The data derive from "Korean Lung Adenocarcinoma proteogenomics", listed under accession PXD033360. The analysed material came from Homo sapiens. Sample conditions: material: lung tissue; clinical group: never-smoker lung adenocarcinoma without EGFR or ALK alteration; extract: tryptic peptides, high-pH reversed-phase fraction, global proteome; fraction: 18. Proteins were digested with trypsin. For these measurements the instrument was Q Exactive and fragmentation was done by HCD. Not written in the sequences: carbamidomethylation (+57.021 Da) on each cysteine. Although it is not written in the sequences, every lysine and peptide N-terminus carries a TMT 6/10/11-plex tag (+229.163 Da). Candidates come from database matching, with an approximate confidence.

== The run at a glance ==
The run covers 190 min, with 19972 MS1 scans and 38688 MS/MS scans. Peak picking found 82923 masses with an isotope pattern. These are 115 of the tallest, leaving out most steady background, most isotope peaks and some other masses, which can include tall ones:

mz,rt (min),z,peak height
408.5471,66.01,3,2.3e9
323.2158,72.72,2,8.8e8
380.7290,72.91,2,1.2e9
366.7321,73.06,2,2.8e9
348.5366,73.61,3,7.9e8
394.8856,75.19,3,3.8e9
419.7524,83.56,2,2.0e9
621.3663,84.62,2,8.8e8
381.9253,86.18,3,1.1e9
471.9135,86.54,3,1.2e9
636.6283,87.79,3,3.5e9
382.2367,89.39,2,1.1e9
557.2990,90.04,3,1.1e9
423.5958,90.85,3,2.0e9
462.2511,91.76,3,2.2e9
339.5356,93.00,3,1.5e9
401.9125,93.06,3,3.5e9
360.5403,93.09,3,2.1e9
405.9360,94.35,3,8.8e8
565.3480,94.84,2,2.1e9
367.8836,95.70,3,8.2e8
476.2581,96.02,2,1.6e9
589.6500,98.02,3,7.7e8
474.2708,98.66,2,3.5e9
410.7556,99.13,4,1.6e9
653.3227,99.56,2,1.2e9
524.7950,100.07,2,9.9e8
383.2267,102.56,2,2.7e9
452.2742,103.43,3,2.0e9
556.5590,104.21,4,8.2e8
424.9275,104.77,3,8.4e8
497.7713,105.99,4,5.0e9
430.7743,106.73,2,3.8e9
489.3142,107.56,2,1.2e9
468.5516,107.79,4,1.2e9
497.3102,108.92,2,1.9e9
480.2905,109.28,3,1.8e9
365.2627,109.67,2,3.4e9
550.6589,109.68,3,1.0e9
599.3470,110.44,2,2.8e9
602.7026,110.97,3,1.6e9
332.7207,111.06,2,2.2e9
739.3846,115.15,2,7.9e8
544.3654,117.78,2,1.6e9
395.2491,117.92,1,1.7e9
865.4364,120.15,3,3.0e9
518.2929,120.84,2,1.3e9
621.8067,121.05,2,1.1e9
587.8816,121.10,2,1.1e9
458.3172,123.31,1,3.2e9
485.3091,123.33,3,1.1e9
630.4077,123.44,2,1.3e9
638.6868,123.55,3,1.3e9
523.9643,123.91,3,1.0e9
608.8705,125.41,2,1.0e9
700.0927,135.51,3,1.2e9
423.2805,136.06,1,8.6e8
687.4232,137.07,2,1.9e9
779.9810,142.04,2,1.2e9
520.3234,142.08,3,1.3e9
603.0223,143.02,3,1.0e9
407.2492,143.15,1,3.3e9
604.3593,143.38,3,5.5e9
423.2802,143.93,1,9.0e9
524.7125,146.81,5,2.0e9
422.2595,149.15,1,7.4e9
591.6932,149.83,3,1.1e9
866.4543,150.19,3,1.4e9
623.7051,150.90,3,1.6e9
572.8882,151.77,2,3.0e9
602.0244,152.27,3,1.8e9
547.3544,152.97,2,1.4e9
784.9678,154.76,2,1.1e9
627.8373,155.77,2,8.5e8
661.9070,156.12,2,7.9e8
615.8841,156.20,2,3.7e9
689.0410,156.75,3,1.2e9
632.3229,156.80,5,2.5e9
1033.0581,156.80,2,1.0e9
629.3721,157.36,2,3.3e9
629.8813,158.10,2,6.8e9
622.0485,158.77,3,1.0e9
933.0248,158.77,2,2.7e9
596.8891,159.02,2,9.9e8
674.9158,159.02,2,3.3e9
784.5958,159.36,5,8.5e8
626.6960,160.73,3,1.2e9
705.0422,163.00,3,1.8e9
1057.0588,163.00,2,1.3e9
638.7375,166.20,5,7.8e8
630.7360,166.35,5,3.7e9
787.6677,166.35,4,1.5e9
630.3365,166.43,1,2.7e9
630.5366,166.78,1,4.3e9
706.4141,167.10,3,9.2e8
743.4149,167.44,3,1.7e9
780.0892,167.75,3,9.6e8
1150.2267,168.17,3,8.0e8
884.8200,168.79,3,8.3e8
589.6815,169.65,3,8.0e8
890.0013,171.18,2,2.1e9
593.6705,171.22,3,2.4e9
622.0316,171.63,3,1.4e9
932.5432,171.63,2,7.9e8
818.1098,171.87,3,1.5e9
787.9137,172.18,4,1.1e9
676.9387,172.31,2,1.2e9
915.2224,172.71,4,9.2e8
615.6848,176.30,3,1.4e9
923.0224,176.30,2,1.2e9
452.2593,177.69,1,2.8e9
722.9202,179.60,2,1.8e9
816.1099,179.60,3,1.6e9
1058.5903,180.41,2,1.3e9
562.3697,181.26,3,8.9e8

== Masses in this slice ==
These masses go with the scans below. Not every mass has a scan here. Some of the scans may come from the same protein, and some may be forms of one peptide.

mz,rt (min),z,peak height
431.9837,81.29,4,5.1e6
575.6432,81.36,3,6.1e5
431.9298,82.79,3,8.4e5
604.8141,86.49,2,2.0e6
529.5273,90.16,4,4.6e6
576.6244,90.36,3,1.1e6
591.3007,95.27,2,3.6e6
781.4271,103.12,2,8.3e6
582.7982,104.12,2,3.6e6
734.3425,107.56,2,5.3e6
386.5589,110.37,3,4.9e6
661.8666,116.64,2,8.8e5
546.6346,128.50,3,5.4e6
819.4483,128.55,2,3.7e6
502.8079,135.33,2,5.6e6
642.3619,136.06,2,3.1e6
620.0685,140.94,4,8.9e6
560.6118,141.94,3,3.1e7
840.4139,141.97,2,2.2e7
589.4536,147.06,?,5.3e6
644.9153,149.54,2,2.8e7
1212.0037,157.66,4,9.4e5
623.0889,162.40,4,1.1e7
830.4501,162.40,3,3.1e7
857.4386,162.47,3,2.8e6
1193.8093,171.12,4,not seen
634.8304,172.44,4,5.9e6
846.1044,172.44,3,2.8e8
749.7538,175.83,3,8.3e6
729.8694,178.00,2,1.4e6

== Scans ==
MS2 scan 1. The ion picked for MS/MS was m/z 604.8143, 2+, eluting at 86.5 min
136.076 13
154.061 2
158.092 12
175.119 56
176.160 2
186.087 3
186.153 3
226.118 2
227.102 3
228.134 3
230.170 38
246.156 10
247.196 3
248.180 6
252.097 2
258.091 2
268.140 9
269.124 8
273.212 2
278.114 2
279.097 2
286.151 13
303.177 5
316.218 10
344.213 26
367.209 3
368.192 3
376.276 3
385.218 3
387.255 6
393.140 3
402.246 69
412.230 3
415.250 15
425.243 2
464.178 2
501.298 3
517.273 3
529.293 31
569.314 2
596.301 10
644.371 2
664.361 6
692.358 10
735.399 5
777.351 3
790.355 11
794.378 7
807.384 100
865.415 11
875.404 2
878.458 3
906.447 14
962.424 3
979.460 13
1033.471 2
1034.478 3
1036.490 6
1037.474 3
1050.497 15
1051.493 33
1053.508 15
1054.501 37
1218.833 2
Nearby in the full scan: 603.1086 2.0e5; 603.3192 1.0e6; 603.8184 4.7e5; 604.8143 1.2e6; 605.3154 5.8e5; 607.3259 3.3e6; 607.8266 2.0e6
First choice: NANYDVQR
P(correct): 99%
From: LRP chaperone MESD (MESD, Q14696)
Fragment ions:
136.076	Y immonium
158.092	y1-NH3
175.119	y1
186.087	int(AN)
228.134	int(VQ)
230.170	whole tag
278.114	int(NY)
279.097	int(YD)
286.151	y2-NH3
303.177	y2
316.218	a1
344.213	b1
385.218	y3-NH3
387.255	a2
393.140	int(NYD)
402.246	y3
415.250	b2
464.178	int(ANYD)
501.298	a3
517.273	y4
529.293	b3
596.301	parent-NH3++
664.361	a4
692.358	b4
777.351	y6-NH3
790.355	b5-NH3
794.378	y6
807.384	b5
865.415	y7
878.458	a6
906.447	b6

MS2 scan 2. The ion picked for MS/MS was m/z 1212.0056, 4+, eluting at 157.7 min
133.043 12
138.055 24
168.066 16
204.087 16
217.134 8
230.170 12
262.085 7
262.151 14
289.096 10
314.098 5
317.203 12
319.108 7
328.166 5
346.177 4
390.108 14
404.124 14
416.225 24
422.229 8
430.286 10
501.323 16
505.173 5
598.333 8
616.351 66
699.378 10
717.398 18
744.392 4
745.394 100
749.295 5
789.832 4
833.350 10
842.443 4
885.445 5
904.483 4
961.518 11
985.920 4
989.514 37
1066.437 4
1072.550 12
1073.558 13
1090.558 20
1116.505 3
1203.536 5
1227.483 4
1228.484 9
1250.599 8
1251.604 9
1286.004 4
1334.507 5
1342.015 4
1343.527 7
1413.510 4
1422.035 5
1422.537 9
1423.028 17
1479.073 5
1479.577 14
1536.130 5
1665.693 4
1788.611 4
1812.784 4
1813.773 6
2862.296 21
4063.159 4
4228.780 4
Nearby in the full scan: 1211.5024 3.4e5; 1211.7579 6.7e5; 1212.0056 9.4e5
First choice: SLADEPFTCQDSELLCNDCYCSAFSSQCSACGETVM[Oxidation]PGSR isolated at M+3
P(correct): 80%
From: Four and a half LIM domains protein 3 (FHL3, Q13643), if the peptide is right
Fragment ions:
133.043	C(cam) immonium
230.170	whole tag
262.085	int(TC)
262.151	y2
289.096	int(CQ)
317.203	b1
319.108	int(CSA)
328.166	int(PFT-H2O)
346.177	int(PFT)
390.108	int(CND)
404.124	int(CQD)
416.225	y4
430.286	b2
501.323	b3
505.173	int(TCQD)
598.333	y6-CH4SO
616.351	b4
699.378	y7-CH4SO
717.398	a5
745.394	b5
749.295	int(PFTCQD)
842.443	b6
885.445	y9-CH4SO
961.518	a7
989.514	b7
1072.550	b8-H2O
1073.558	b8-H2O isotope
1090.558	b8
1116.505	y11-CH4SO
1203.536	y12-CH4SO
1250.599	b9
1251.604	b9 isotope
1665.693	y16-CH4SO

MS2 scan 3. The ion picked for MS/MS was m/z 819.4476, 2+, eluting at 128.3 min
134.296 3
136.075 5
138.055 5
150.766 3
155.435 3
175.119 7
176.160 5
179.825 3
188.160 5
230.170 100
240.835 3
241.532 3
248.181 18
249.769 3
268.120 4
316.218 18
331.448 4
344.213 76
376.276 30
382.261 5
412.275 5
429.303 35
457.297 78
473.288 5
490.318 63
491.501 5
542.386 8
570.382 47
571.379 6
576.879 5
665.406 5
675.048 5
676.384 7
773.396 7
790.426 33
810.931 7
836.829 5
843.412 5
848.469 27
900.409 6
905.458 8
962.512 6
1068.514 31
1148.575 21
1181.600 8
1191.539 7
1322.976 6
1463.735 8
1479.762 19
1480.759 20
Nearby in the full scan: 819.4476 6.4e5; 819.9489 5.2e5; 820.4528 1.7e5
First choice: NLIYDNADNK
P(correct): 99%
From: Plakophilin-3 (PKP3, Q9Y446)
Fragment ions:
136.075	Y immonium
230.170	whole tag
316.218	a1
344.213	b1
376.276	y1
429.303	a2
457.297	b2
473.288	y2-NH3
490.318	y2
542.386	a3
570.382	b3
676.384	y4
773.396	y5-NH3
790.426	y5
810.931	parent-NH3++
848.469	b5
905.458	y6
962.512	b6
1068.514	y7
1148.575	b8
1181.600	y8

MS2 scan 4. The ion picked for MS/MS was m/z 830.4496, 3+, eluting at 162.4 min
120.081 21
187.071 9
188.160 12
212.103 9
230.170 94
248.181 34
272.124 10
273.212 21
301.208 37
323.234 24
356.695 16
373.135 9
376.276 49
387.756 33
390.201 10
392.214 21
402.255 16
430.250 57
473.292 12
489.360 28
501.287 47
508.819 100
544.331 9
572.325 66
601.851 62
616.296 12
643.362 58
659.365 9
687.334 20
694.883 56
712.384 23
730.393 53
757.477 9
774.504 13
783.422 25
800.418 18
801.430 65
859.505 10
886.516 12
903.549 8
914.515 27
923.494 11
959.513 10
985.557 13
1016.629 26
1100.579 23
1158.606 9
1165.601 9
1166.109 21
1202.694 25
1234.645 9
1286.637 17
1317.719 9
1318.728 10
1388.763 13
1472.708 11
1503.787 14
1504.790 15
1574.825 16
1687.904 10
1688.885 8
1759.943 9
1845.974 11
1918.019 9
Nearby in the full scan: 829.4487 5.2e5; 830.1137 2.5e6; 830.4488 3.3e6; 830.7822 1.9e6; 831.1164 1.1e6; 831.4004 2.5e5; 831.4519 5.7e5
First choice: AEAAASALADADADLEERLK isolated at M+1
P(correct): 99%
From: Charged multivesicular body protein 2a (CHMP2A, O43633)
Fragment ions:
187.071	int(AD)
230.170	whole tag
272.124	int(EAA)
273.212	a1
301.208	b1
323.234	y3++
373.135	int(ADAD)
376.276	y1
387.756	y4++
402.255	a2
430.250	b2
473.292	a3
489.360	y2
501.287	b3
508.819	y6++
544.331	a4
572.325	b4
601.851	y8++
643.362	b5
659.365	y9++
694.883	y10++
712.384	b6-H2O
730.393	b6
757.477	y4-NH3
774.504	y4
783.422	b7-H2O
801.430	b7
886.516	y5-NH3
903.549	y5
914.515	b8
923.494	y15++
985.557	b9
1016.629	y6
1100.579	b10
1202.694	y8
1286.637	b12
1317.719	y9
1318.728	y9 isotope
1388.763	y10
1472.708	b14
1503.787	y11
1504.790	y11 isotope
1574.825	y12
1687.904	y13
1845.974	y15

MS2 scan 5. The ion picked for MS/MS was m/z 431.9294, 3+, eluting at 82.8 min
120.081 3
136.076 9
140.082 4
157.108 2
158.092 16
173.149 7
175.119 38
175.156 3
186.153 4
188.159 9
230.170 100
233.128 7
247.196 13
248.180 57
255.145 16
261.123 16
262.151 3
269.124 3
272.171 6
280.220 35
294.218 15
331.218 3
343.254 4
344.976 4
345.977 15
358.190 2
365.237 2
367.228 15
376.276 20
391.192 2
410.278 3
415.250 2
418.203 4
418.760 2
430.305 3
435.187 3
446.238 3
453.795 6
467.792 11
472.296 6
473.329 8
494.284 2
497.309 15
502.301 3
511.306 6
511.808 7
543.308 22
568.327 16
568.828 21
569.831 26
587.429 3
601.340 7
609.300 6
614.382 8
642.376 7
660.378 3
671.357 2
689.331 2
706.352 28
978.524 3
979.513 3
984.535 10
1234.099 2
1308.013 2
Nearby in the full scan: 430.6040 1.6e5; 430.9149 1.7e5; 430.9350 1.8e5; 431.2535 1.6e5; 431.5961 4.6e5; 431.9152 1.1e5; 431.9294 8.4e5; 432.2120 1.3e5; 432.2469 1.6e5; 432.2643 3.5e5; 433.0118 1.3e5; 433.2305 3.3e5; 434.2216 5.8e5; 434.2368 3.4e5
First choice: KPYSSPR isolated at M+1
P(correct): 99%
From: Zinc finger FYVE domain-containing protein 26 (ZFYVE26, Q68DK2)
Fragment ions:
136.076	Y immonium
157.108	y1-H2O
158.092	y1-NH3
175.119	y1
230.170	whole tag
255.145	y2-NH3
272.171	y2
294.218	b1++
435.187	int(PYSS)
446.238	y4
467.792	b4++
502.301	b5-H2O++
511.306	b5++
511.808	b5++ isotope
587.429	b1
609.300	y5
689.331	y6-NH3
706.352	y6

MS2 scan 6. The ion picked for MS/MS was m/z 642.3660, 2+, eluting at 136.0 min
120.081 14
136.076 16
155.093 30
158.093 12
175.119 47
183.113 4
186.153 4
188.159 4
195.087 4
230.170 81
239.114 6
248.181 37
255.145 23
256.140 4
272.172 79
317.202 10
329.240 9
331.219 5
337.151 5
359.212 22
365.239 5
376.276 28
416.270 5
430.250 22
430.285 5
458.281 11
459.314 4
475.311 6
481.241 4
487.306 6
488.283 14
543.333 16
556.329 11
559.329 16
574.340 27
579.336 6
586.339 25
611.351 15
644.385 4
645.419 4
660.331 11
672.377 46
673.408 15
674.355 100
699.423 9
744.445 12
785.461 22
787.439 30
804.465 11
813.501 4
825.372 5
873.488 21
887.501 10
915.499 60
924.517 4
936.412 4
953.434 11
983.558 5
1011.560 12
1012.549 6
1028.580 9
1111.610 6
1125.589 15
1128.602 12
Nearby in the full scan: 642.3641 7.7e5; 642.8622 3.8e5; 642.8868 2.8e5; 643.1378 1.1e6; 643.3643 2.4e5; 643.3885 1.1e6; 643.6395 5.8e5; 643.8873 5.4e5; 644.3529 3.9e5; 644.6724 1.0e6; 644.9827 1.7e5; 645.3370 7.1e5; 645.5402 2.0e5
First choice: EALELPEPR isolated at M+1
P(correct): 99%
From: Zinc finger FYVE domain-containing protein 26 (ZFYVE26, Q68DK2)
Fragment ions:
158.093	y1-NH3
175.119	y1
230.170	whole tag
255.145	y2-NH3
272.172	y2
331.219	a1
359.212	b1
430.250	b2
481.241	y4-NH3
543.333	b3
611.351	y5
644.385	a4
672.377	b4
785.461	b5
924.517	y8
983.558	a7
1011.560	b7

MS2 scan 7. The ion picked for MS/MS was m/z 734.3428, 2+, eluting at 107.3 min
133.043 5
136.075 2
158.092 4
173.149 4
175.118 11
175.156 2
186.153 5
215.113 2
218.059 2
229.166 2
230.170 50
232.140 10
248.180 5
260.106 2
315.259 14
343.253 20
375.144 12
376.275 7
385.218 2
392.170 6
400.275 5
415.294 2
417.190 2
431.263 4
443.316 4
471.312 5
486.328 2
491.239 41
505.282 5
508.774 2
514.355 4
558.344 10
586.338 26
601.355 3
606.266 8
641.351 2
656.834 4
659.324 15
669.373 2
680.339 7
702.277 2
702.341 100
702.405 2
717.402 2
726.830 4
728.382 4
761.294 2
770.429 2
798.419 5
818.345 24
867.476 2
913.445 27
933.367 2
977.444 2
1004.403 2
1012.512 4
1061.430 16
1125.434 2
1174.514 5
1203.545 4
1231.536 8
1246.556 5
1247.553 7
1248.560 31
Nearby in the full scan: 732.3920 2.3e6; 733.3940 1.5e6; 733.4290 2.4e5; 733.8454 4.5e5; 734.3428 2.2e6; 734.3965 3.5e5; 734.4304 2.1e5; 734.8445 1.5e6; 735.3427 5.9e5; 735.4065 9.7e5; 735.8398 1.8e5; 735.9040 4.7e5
First choice: LGADM[Oxidation]EDVCGR
P(correct): 99%
From: Apolipoprotein E (APOE, P02649)
Fragment ions:
133.043	C(cam) immonium
158.092	y1-NH3
175.118	y1
215.113	y2-NH3
230.170	whole tag
232.140	y2
315.259	a1
343.253	b1
375.144	y3-NH3
392.170	y3
400.275	b2
443.316	a3
471.312	b3
491.239	y4
558.344	a4
586.338	b4
606.266	y5
669.373	b5-CH4SO
702.341	parent-CH4SO++
798.419	b6-CH4SO
818.345	y7-CH4SO
913.445	b7-CH4SO
933.367	y8-CH4SO
977.444	b7
1004.403	y9-CH4SO
1012.512	b8-CH4SO
1061.430	y10-CH4SO
1125.434	y10

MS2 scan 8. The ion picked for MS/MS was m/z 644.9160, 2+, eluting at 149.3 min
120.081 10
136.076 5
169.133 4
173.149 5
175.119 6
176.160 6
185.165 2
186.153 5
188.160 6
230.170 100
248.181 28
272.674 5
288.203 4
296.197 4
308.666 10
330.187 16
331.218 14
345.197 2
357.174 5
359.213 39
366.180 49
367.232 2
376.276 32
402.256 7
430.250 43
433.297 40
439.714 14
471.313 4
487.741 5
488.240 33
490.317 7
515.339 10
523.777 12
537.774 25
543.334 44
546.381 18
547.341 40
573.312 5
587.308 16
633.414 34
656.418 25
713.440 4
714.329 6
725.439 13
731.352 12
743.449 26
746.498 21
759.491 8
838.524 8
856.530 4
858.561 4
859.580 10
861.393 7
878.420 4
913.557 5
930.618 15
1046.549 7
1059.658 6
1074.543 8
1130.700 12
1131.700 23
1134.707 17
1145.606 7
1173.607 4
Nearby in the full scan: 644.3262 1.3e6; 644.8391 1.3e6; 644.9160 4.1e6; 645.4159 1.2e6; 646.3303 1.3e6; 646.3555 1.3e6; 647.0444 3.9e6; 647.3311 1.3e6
First choice: EALLSIGK
P(correct): 99%
From: Protein FAM136A (FAM136A, Q96C01)
Fragment ions:
230.170	whole tag
331.218	a1
359.213	b1
376.276	y1
402.256	a2
430.250	b2
433.297	y2
515.339	a3
543.334	b3
546.381	y3
633.414	y4
656.418	b4
725.439	b5-H2O
743.449	b5
746.498	y5
838.524	b6-H2O
856.530	b6
859.580	y6
913.557	b7
930.618	y7

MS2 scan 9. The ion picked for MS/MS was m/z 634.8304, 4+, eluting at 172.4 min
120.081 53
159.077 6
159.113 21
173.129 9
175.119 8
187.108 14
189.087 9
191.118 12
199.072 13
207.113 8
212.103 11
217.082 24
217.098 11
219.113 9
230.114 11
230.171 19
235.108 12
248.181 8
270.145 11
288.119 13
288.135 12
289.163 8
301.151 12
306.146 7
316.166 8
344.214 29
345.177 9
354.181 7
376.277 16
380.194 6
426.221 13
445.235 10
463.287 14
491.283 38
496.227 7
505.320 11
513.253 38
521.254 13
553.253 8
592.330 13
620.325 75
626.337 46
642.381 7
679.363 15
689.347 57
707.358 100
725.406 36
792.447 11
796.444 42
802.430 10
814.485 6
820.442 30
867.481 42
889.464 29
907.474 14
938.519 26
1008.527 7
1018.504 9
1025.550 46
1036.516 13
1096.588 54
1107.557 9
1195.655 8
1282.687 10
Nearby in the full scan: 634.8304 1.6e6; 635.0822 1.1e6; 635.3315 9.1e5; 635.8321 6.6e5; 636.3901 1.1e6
First choice: NFESLSEAFSVASAAAVLSHNR
P(correct): 99%
From: Dolichyl-diphosphooligosaccharide--protein glycosyltransferase subunit 2 (RPN2, P04844)
Fragment ions:
120.081	F immonium
159.077	int(AS)
159.113	int(SV-CO)
175.119	y1
187.108	int(SV)
189.087	int(ES-CO)
191.118	int(AF-CO)
199.072	int(ES-H2O)
207.113	int(FS-CO)
212.103	int(ASA-H2O)
217.082	int(ES)
217.098	int(FS-H2O)
219.113	int(AF)
230.114	int(ASA)
230.171	whole tag
235.108	int(FS)
288.119	int(SEA)
288.135	int(AFS-H2O)
289.163	y2
301.151	int(ASAA)
306.146	int(AFS)
344.214	b1
345.177	int(SVAS)
426.221	y3
463.287	a2
491.283	b2
496.227	y4-NH3
513.253	y4
592.330	a3
620.325	b3
626.337	y5
679.363	a4
689.347	b4-H2O
707.358	b4
725.406	y6
792.447	a5
796.444	y7
802.430	b5-H2O
820.442	b5
867.481	y8
889.464	b6-H2O
907.474	b6
938.519	y9
1008.527	y10-NH3
1018.504	b7-H2O
1025.550	y10
1036.516	b7
1096.588	y11
1107.557	b8
1195.655	y12
1282.687	y13

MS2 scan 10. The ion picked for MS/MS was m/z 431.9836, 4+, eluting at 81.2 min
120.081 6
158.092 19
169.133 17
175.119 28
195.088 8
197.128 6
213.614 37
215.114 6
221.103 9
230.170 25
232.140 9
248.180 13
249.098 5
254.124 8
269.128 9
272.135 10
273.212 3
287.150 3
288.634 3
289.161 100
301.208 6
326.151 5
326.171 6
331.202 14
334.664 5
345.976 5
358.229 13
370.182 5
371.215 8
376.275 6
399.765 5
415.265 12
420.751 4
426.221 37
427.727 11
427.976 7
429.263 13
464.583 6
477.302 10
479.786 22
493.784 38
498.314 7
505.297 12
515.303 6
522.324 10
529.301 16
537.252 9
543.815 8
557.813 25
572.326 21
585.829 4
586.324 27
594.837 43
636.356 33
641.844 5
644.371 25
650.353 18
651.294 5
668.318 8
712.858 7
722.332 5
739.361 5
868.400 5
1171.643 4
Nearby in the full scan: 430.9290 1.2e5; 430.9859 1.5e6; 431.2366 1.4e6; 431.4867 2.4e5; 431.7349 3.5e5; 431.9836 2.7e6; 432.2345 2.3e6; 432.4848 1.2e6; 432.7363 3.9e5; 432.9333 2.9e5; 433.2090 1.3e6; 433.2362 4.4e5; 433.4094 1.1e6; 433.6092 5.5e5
First choice: AGFRPVEAGGQHGGR
P(correct): 99%
From: Protein CASC3 (CASC3, O15234)
Fragment ions:
120.081	F immonium
158.092	y1-NH3
169.133	int(PV-CO)
175.119	y1
195.088	int(HG)
197.128	int(PV)
213.614	y4++
215.114	y2-NH3
230.170	whole tag
232.140	y2
269.128	y5-NH3++
272.135	y3-NH3
273.212	a1
289.161	y3
301.208	b1
326.151	y7-NH3++
326.171	int(PVE)
331.202	b4++
334.664	y7++
358.229	b2
370.182	y8++
371.215	b5-NH3++
420.751	b6-NH3++
426.221	y4
427.727	parent-NH3++++
427.976	parent-NH3++++ isotope
429.263	b6++
477.302	a3
493.784	b7++
505.297	b3
529.301	b8++
537.252	y5-NH3
557.813	b9++
586.324	b10++
641.844	b11-NH3++
644.371	b4-NH3
650.353	b11++
651.294	y7-NH3
668.318	y7
712.858	y14++
722.332	y8-NH3
739.361	y8
868.400	y9
1171.643	b10

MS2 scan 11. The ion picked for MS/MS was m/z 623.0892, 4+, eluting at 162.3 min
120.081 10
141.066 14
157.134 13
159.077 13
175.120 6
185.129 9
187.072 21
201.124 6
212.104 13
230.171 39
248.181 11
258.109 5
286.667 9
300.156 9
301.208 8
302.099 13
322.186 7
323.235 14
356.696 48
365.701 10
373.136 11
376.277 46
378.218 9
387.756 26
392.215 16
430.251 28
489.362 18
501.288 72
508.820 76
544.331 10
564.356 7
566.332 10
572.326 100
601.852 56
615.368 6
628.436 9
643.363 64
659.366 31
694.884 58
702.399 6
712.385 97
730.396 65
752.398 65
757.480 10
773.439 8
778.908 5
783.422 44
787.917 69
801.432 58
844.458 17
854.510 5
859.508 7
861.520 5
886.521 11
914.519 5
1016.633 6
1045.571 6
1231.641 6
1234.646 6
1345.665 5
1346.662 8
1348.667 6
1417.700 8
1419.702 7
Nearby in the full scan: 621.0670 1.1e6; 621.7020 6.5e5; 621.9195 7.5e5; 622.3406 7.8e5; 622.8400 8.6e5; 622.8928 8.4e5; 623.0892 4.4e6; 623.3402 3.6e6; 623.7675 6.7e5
First choice: AEAAASALADADADLEERLK isolated at M+1
P(correct): 99%
From: Charged multivesicular body protein 2a (CHMP2A, O43633)
Fragment ions:
141.066	int(AS-H2O)
157.134	int(AL-CO)
159.077	int(AS)
185.129	int(AL)
187.072	int(AD)
230.171	whole tag
258.109	int(ADA)
300.156	int(LAD)
301.208	b1
302.099	int(DAD)
323.235	y3++
373.136	int(ADAD)
376.277	y1
387.756	y4++
430.251	b2
489.362	y2
501.288	b3
508.820	y6++
544.331	a4
566.332	y7++
572.326	b4
601.852	y8++
615.368	a5
628.436	y3-NH3
643.363	b5
659.366	y9++
694.884	y10++
702.399	a6
712.385	b6-H2O
730.396	b6
752.398	y11++
757.480	y4-NH3
773.439	a7
778.908	y12-H2O++
783.422	b7-H2O
787.917	y12++
801.432	b7
844.458	y13++
886.521	y5-NH3
914.519	b8
1016.633	y6

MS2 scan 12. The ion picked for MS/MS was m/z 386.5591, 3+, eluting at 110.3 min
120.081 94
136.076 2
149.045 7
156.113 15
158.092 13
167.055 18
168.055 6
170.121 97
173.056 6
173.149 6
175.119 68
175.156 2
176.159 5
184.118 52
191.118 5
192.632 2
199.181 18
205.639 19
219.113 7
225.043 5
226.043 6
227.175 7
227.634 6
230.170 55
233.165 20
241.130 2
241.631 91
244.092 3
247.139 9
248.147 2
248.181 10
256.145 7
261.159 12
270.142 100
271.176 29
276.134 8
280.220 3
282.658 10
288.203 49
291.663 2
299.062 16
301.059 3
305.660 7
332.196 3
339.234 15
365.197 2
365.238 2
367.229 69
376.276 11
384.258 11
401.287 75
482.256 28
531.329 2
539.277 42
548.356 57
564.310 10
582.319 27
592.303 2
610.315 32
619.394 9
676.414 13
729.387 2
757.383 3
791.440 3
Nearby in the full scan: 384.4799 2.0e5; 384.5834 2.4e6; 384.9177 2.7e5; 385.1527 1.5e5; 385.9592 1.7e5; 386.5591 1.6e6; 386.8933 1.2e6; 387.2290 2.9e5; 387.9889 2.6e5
First choice: HDGAFLIR
P(correct): 99%
From: Growth factor receptor-bound protein 2 (GRB2, P62993)
Fragment ions:
120.081	F immonium
158.092	y1-NH3
173.056	int(DG)
175.119	y1
184.118	b1++
191.118	int(AF-CO)
192.632	y3-NH3++
199.181	int(LI-CO)
219.113	int(AF)
227.175	int(LI)
230.170	whole tag
233.165	int(FL-CO)
241.631	b2++
244.092	int(DGA)
261.159	int(FL)
270.142	b3++
271.176	y2-NH3
276.134	int(GAF)
288.203	y2
305.660	b4++
332.196	int(AFL)
339.234	a1
367.229	b1
384.258	y3-NH3
401.287	y3
482.256	b2
531.329	y4-NH3
539.277	b3
548.356	y4
582.319	a4
592.303	b4-H2O
610.315	b4
619.394	y5
676.414	y6
729.387	a5
757.383	b5
791.440	y7

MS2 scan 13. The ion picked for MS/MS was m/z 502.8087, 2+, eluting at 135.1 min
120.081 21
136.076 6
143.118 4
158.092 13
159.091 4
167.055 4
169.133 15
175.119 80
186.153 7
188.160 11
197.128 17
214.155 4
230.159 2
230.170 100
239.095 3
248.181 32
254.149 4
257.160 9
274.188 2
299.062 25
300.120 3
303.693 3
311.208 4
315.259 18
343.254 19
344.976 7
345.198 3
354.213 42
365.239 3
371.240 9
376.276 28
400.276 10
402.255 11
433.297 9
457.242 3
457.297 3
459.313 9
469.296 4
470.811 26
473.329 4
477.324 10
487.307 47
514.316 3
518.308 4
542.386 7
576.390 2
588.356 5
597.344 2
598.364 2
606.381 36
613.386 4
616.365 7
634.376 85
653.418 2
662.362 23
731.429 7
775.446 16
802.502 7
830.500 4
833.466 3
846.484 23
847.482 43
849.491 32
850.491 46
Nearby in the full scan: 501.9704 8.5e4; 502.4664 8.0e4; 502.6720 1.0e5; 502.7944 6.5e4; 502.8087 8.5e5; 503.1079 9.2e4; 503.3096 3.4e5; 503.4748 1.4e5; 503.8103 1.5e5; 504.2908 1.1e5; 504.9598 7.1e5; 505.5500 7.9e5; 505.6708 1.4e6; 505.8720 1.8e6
First choice: LGSFPVR
P(correct): 99%
From: Nuclear pore complex protein Nup133 (NUP133, Q8WUM0)
Fragment ions:
120.081	F immonium
158.092	y1-NH3
169.133	int(PV-CO)
175.119	y1
197.128	int(PV)
230.170	whole tag
257.160	y2-NH3
274.188	y2
315.259	a1
343.254	b1
354.213	y3-NH3
371.240	y3
400.276	b2
459.313	a3
469.296	b3-H2O
487.307	b3
518.308	y4
606.381	a4
616.365	b4-H2O
634.376	b4
662.362	y6
731.429	b5
802.502	a6
830.500	b6

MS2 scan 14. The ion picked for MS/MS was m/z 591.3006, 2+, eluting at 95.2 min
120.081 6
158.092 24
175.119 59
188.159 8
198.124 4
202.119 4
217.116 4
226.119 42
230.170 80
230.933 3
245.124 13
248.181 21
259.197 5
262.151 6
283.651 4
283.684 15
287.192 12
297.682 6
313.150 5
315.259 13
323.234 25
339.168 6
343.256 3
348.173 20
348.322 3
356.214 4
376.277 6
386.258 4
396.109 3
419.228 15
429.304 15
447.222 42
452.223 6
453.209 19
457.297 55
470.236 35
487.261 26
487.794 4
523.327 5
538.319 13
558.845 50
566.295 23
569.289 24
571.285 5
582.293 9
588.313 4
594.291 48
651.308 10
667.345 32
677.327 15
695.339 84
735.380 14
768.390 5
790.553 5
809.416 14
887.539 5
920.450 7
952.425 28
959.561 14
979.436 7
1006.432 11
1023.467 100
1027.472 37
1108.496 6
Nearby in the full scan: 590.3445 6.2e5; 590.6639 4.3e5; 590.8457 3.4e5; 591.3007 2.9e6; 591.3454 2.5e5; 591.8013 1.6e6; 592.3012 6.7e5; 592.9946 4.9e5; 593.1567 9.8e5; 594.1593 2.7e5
First choice: GCFTPQSR
P(correct): 99%
From: Plakophilin-3 (PKP3, Q9Y446)
Fragment ions:
120.081	F immonium
158.092	y1-NH3
175.119	y1
230.170	whole tag
245.124	y2-NH3
259.197	a1
262.151	y2
287.192	b1
313.150	int(PQS)
419.228	a2
447.222	b2
470.236	y4-NH3
487.261	y4
566.295	a3
571.285	y5-NH3
582.293	parent-H2O++
588.313	y5
594.291	b3
667.345	a4
677.327	b4-H2O
695.339	b4
735.380	y6
920.450	b6

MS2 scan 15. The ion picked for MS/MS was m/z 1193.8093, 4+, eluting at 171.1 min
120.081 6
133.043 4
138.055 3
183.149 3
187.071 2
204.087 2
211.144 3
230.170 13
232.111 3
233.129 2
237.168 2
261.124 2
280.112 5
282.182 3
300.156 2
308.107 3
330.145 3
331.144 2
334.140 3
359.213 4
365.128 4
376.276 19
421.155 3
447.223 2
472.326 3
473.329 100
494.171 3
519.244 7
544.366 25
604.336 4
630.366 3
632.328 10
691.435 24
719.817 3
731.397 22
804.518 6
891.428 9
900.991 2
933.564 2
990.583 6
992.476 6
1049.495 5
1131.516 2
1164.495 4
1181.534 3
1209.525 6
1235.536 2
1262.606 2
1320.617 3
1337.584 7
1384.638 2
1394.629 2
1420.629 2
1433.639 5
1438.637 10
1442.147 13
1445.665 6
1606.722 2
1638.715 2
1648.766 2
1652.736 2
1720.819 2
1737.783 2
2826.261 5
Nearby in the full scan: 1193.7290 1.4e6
First choice: ECLVCTGCQTPLAGQQFTSRDEDPYCVACFGELFAPK isolated at M+2
P(correct): 99%
From: Four and a half LIM domains protein 3 (FHL3, Q13643)
Fragment ions:
120.081	F immonium
133.043	C(cam) immonium
183.149	int(PL-CO)
187.071	int(GE)
211.144	int(PL)
230.170	whole tag
233.129	int(PY-CO)
237.168	y2++
261.124	int(PY)
280.112	int(CF-CO)
282.182	int(PLA)
300.156	int(GEL)
308.107	int(CF)
331.144	int(CVA)
334.140	int(FGE)
359.213	b1
365.128	int(CFG)
376.276	y1
421.155	int(PYC)
447.223	int(FGEL)
473.329	y2
494.171	int(CFGE)
519.244	b2
544.366	y3
604.336	a3
632.328	b3
691.435	y4
731.397	b4
804.518	y5
891.428	b5
933.564	y6
990.583	y7
992.476	b6
1049.495	b7
1181.534	a8
1209.525	b8
1262.606	b20++
1337.584	b9
1384.638	b22++
1420.629	b10-H2O
1433.639	b23-NH3++
1438.637	b10
1442.147	b23++
1648.766	b12

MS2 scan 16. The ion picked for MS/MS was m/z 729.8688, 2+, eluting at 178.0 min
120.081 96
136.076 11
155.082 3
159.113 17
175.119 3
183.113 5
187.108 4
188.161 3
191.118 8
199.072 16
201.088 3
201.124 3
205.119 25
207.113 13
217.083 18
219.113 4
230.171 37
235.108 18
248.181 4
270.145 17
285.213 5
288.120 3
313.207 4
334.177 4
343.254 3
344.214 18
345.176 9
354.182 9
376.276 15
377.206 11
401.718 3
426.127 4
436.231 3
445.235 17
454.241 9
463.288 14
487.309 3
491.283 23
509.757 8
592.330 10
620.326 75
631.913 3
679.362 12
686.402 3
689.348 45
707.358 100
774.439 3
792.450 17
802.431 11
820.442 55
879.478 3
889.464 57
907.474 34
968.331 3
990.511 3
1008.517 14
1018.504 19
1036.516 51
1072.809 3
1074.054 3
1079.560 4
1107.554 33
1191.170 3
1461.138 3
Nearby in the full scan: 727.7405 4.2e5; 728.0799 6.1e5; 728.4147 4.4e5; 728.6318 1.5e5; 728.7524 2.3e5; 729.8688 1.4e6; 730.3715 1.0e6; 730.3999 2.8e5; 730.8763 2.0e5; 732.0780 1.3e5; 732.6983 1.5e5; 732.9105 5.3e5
Against scan 9, this peptide measures about 1077.57 Da lighter. Recurring here: scan 9's b1, b2, b3, b4, b5, b6, b7 and b8. Moved by the same mass: that scan's y13 to 205.119 (y2 here).
First choice: NFESLSEAFSV
P(correct): 99%
From: Dolichyl-diphosphooligosaccharide--protein glycosyltransferase subunit 2 (RPN2, P04844)
Fragment ions:
120.081	F immonium
183.113	int(SL-H2O)
187.108	y2-H2O
191.118	int(AF-CO)
199.072	int(ES-H2O)
201.088	int(EA)
201.124	int(SL)
205.119	y2
207.113	int(FS-CO)
217.083	int(ES)
219.113	int(AF)
230.171	whole tag
235.108	int(FS)
288.120	int(SEA)
334.177	y3-H2O
344.214	b1
463.288	a2
491.283	b2
592.330	a3
620.326	b3
679.362	a4
689.348	b4-H2O
707.358	b4
792.450	a5
802.431	b5-H2O
820.442	b5
879.478	a6
889.464	b6-H2O
907.474	b6
1008.517	a7
1018.504	b7-H2O
1036.516	b7
1079.560	a8
1107.554	b8

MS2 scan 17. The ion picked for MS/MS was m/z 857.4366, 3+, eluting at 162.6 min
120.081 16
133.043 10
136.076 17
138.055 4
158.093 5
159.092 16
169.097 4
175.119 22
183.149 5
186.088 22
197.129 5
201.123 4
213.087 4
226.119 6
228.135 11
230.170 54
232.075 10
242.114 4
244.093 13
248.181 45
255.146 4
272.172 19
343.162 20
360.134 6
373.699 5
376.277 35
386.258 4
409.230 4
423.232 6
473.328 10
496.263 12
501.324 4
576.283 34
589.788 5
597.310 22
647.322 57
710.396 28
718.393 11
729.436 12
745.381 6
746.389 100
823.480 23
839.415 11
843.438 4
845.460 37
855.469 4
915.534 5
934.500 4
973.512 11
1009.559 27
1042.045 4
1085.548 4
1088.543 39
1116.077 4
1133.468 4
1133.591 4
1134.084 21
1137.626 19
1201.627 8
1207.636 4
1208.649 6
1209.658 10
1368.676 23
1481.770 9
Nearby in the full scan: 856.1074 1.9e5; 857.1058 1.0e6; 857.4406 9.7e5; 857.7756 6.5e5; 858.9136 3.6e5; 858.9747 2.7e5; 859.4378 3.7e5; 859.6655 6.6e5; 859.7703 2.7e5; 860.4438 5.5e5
First choice: SSGDAVVQDICAQWLLTSHPR isolated at M+1
P(correct): 99%
From: Zinc finger FYVE domain-containing protein 26 (ZFYVE26, Q68DK2)
Fragment ions:
133.043	C(cam) immonium
158.093	y1-NH3
159.092	W immonium
175.119	y1
228.135	int(VQ)
230.170	whole tag
232.075	int(CA)
244.093	int(QD)
255.146	y2-NH3
272.172	y2
343.162	int(VQD)
360.134	int(CAQ)
409.230	y3
496.263	y4
576.283	b4
597.310	y5
647.322	b5
710.396	y6
718.393	a6
746.389	b6
823.480	y7
845.460	b7
973.512	b8
1009.559	y8
1088.543	b9
1137.626	y9
1201.627	b10
1208.649	y10
1209.658	y10 isotope
1368.676	y11
1481.770	y12

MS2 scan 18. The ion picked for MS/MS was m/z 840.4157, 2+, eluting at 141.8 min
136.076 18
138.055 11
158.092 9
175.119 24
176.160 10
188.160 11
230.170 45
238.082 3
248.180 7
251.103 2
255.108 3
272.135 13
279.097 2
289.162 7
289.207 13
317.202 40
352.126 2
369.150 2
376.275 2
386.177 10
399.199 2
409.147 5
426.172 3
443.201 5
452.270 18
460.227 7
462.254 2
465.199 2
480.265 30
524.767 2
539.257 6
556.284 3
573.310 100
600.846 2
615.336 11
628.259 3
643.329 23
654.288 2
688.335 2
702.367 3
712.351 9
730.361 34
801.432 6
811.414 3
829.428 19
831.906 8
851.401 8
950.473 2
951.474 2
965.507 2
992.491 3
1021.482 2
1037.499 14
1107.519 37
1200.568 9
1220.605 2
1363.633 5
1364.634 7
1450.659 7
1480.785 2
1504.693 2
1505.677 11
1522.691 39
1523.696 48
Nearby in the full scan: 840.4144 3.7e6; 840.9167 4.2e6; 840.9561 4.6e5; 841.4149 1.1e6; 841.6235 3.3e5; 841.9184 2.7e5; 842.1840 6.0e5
First choice: SYYSVYDLGNNR
P(correct): 99%
From: Gastricsin (PGC, P20142)
Fragment ions:
136.076	Y immonium
158.092	y1-NH3
175.119	y1
230.170	whole tag
251.103	int(YS)
272.135	y2-NH3
279.097	int(YD)
289.162	y2
289.207	a1
317.202	b1
386.177	y3-NH3
399.199	int(LGNN)
443.201	y4-NH3
452.270	a2
460.227	y4
462.254	b2-H2O
465.199	int(SVYD)
480.265	b2
556.284	y5-NH3
573.310	y5
615.336	a3
643.329	b3
688.335	y6
702.367	a4
712.351	b4-H2O
730.361	b4
801.432	a5
811.414	b5-H2O
829.428	b5
831.906	parent-NH3++
851.401	y7
950.473	y8
951.474	y8 isotope
992.491	b6
1037.499	y9
1107.519	b7
1200.568	y10
1220.605	b8
1363.633	y11
1364.634	y11 isotope

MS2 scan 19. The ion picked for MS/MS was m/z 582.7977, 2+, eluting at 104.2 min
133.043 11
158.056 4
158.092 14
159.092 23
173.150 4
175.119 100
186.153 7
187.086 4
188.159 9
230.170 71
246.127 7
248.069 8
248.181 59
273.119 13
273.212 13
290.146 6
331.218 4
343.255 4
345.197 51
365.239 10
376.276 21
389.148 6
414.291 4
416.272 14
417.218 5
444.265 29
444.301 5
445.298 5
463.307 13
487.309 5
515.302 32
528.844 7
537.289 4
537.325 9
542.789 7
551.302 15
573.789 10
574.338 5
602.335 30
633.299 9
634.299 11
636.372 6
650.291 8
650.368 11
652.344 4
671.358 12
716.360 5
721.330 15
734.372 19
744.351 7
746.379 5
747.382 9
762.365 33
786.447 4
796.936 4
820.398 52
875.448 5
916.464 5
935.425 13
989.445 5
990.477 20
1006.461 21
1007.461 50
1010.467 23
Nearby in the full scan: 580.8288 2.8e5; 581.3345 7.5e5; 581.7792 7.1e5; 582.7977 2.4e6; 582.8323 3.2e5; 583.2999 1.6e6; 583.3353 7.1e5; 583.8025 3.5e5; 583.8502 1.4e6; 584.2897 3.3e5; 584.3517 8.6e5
First choice: DVASCIDR
P(correct): 99%
From: Sorting nexin-7 (SNX7, Q9UNH6)
Fragment ions:
133.043	C(cam) immonium
158.092	y1-NH3
175.119	y1
230.170	whole tag
248.069	int(SC)
273.119	y2-NH3
290.146	y2
345.197	b1
389.148	int(CID)
416.272	a2
444.265	b2
487.309	a3
515.302	b3
573.789	parent-H2O++
574.338	a4
602.335	b4
650.291	y5
721.330	y6
734.372	a5
744.351	b5-H2O
762.365	b5
820.398	y7
875.448	b6
990.477	b7

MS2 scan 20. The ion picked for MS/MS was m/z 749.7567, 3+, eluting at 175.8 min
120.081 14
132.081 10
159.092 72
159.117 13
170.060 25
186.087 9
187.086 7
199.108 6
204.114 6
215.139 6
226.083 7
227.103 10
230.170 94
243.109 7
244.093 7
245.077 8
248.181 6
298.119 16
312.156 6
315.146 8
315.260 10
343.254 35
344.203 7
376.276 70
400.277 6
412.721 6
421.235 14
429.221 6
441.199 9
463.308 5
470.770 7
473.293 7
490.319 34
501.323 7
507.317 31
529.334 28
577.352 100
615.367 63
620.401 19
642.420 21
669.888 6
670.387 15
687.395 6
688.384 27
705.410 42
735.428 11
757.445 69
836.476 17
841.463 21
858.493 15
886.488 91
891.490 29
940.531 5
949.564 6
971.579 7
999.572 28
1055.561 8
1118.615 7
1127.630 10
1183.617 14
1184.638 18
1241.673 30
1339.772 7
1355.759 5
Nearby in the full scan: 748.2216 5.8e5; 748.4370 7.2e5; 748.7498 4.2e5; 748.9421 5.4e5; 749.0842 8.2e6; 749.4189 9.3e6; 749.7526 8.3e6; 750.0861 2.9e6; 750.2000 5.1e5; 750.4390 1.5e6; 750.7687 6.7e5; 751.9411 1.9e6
First choice: GLTNPEVDAGLLTDIMK isolated at M+2
P(correct): 98%
From: Zinc finger FYVE domain-containing protein 26 (ZFYVE26, Q68DK2)
Fragment ions:
230.170	whole tag
244.093	int(DAG)
376.276	y1
400.277	b2
441.199	int(PEVD)
501.323	b3
507.317	y2
615.367	b4
620.401	y3
735.428	y4
836.476	y5
841.463	b6
940.531	b7
949.564	y6
1055.561	b8
1183.617	b10

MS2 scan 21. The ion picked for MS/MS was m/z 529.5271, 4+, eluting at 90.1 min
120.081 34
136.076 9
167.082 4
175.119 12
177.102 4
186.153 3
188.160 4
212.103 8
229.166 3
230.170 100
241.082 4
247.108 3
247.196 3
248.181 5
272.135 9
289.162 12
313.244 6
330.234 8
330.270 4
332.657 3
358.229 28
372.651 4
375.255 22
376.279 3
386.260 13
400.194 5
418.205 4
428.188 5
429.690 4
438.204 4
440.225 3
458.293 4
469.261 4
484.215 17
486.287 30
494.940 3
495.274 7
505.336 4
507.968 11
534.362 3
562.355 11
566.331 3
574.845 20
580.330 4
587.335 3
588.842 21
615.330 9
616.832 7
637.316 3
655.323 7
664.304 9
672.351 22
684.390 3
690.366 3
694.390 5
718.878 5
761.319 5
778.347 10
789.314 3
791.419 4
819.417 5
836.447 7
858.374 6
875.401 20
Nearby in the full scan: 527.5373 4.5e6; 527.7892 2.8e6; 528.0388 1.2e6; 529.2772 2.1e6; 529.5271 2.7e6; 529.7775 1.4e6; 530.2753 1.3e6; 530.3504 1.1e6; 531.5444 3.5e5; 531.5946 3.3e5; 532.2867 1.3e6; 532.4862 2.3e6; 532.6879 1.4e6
First choice: QQEGFKPNYM[Oxidation]ENR
P(correct): 90%
From: Paraspeckle component 1 (PSPC1, Q8WXF1)
Fragment ions:
120.081	F immonium
136.076	Y immonium
175.119	y1
230.170	whole tag
272.135	y2-NH3
289.162	y2
330.234	a1
358.229	b1
400.194	y3-H2O
418.205	y3
458.293	a2
469.261	b2-NH3
486.287	b2
562.355	int(GFK)
580.330	b6-NH3++
587.335	a3
588.842	b6++
615.330	b3
655.323	b4-NH3
664.304	y5-CH4SO
672.351	b4
694.390	b8++
778.347	y6-CH4SO
791.419	a5
819.417	b5
875.401	y7-CH4SO

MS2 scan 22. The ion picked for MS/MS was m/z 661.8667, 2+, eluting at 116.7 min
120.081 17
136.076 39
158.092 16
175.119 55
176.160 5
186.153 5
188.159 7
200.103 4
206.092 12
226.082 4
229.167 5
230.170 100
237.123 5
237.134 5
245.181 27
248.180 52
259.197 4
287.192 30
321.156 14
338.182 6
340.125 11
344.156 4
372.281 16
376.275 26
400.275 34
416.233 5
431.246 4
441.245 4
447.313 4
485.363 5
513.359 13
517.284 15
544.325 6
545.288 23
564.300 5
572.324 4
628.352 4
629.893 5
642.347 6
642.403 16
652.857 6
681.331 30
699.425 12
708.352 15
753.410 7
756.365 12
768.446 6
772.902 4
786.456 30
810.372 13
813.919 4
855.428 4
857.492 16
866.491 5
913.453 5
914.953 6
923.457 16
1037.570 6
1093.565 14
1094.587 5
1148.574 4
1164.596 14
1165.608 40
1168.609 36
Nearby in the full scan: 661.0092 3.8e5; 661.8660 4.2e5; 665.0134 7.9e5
First choice: GLIEGSAQYR
P(correct): 99%
From: Protein ecdysoneless homolog (ECD, O95905)
Fragment ions:
136.076	Y immonium
158.092	y1-NH3
175.119	y1
200.103	int(AQ)
230.170	whole tag
259.197	a1
287.192	b1
321.156	y2-NH3
338.182	y2
344.156	int(GSAQ)
372.281	a2
400.275	b2
485.363	a3
513.359	b3
642.403	b4
652.857	parent-H2O++
681.331	y6
699.425	b5
768.446	b6-H2O
786.456	b6
810.372	y7
857.492	b7
923.457	y8

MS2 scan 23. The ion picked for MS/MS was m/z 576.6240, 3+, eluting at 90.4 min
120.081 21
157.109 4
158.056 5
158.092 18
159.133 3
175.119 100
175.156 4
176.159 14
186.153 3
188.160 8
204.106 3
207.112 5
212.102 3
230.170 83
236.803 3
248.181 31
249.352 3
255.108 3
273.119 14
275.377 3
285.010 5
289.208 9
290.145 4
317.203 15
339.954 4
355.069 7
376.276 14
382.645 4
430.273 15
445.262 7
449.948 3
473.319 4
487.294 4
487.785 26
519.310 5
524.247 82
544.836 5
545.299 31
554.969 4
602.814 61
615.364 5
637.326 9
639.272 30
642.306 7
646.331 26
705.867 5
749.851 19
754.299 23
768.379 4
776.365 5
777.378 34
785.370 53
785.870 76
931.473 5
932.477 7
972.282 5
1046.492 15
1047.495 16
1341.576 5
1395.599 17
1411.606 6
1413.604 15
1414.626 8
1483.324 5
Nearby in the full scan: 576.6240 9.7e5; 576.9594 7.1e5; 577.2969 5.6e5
First choice: SQGKDDDSFDR
P(correct): 99%
From: Melanophilin (MLPH, Q9BV36)
Fragment ions:
120.081	F immonium
157.109	y1-H2O
158.092	y1-NH3
175.119	y1
230.170	whole tag
273.119	y2-NH3
289.208	a1
290.145	y2
317.203	b1
430.273	b4++
445.262	b2
487.785	b5++
524.247	y4
545.299	b6++
602.814	b7++
637.326	b8-H2O++
639.272	y5
642.306	y9++
646.331	b8++
754.299	y6
768.379	b10-H2O++
777.378	b10++

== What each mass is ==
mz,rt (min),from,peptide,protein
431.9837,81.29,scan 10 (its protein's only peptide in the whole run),AGFRPVEAGGQHGGR,CASC3 (rests on one peptide)
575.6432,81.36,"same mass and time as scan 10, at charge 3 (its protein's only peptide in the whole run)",AGFRPVEAGGQHGGR,CASC3 (rests on one peptide)
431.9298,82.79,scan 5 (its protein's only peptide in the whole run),KPYSSPR isolated at M+1,ZFYVE26 (rests on one peptide)
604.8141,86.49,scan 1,NANYDVQR,MESD
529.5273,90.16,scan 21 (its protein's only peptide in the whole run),QQEGFKPNYM[Oxidation]ENR,PSPC1 (rests on one peptide)
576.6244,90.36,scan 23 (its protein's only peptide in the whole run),SQGKDDDSFDR,MLPH (rests on one peptide)
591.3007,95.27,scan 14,GCFTPQSR,PKP3
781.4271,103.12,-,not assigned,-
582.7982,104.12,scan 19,DVASCIDR,SNX7
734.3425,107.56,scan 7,LGADM[Oxidation]EDVCGR,APOE
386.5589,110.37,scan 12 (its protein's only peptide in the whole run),HDGAFLIR,GRB2 (rests on one peptide)
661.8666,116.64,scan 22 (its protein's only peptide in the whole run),GLIEGSAQYR,ECD (rests on one peptide)
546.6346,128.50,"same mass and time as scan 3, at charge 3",NLIYDNADNK,PKP3
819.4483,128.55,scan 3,NLIYDNADNK,PKP3
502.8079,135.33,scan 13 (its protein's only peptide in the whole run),LGSFPVR,NUP133 (rests on one peptide)
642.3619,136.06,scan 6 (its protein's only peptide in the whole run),EALELPEPR isolated at M+1,ZFYVE26 (rests on one peptide)
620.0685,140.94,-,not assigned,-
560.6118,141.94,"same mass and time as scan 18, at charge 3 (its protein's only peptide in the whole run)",SYYSVYDLGNNR,PGC (rests on one peptide)
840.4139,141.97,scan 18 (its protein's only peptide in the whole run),SYYSVYDLGNNR,PGC (rests on one peptide)
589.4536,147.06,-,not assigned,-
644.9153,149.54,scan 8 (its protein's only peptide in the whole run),EALLSIGK,FAM136A (rests on one peptide)
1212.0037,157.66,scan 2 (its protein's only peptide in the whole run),SLADEPFTCQDSELLCNDCYCSAFSSQCSACGETVM[Oxidation]PGSR isolated at M+3 (uncertain),"FHL3, if the peptide is right (rests on one peptide)"
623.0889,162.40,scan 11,AEAAASALADADADLEERLK isolated at M+1,CHMP2A
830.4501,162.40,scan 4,AEAAASALADADADLEERLK isolated at M+1,CHMP2A
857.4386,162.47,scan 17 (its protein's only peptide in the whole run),SSGDAVVQDICAQWLLTSHPR isolated at M+1,ZFYVE26 (rests on one peptide)
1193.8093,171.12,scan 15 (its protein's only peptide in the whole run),ECLVCTGCQTPLAGQQFTSRDEDPYCVACFGELFAPK isolated at M+2,FHL3 (rests on one peptide)
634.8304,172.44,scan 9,NFESLSEAFSVASAAAVLSHNR,RPN2
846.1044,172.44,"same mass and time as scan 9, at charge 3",NFESLSEAFSVASAAAVLSHNR,RPN2
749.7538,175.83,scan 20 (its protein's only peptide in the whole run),GLTNPEVDAGLLTDIMK isolated at M+2,ZFYVE26 (rests on one peptide)
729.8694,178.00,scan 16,NFESLSEAFSV,RPN2

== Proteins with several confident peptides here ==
- Scans 3 and 14: 2 peptides of Plakophilin-3 (PKP3, Q9Y446). These scans cover residues 387-396 and 568-575 of its 797 residues.
- Scans 5, 6, 17 and 20: 4 peptides of Zinc finger FYVE domain-containing protein 26 (ZFYVE26, Q68DK2). These scans cover residues 1096-1104, 1287-1293, 1964-1980 and 2510-2530 of its 2539 residues.
- Scans 9 and 16: 2 peptides of Dolichyl-diphosphooligosaccharide--protein glycosyltransferase subunit 2 (RPN2, P04844). These scans cover residues 245-266 of its 631 residues.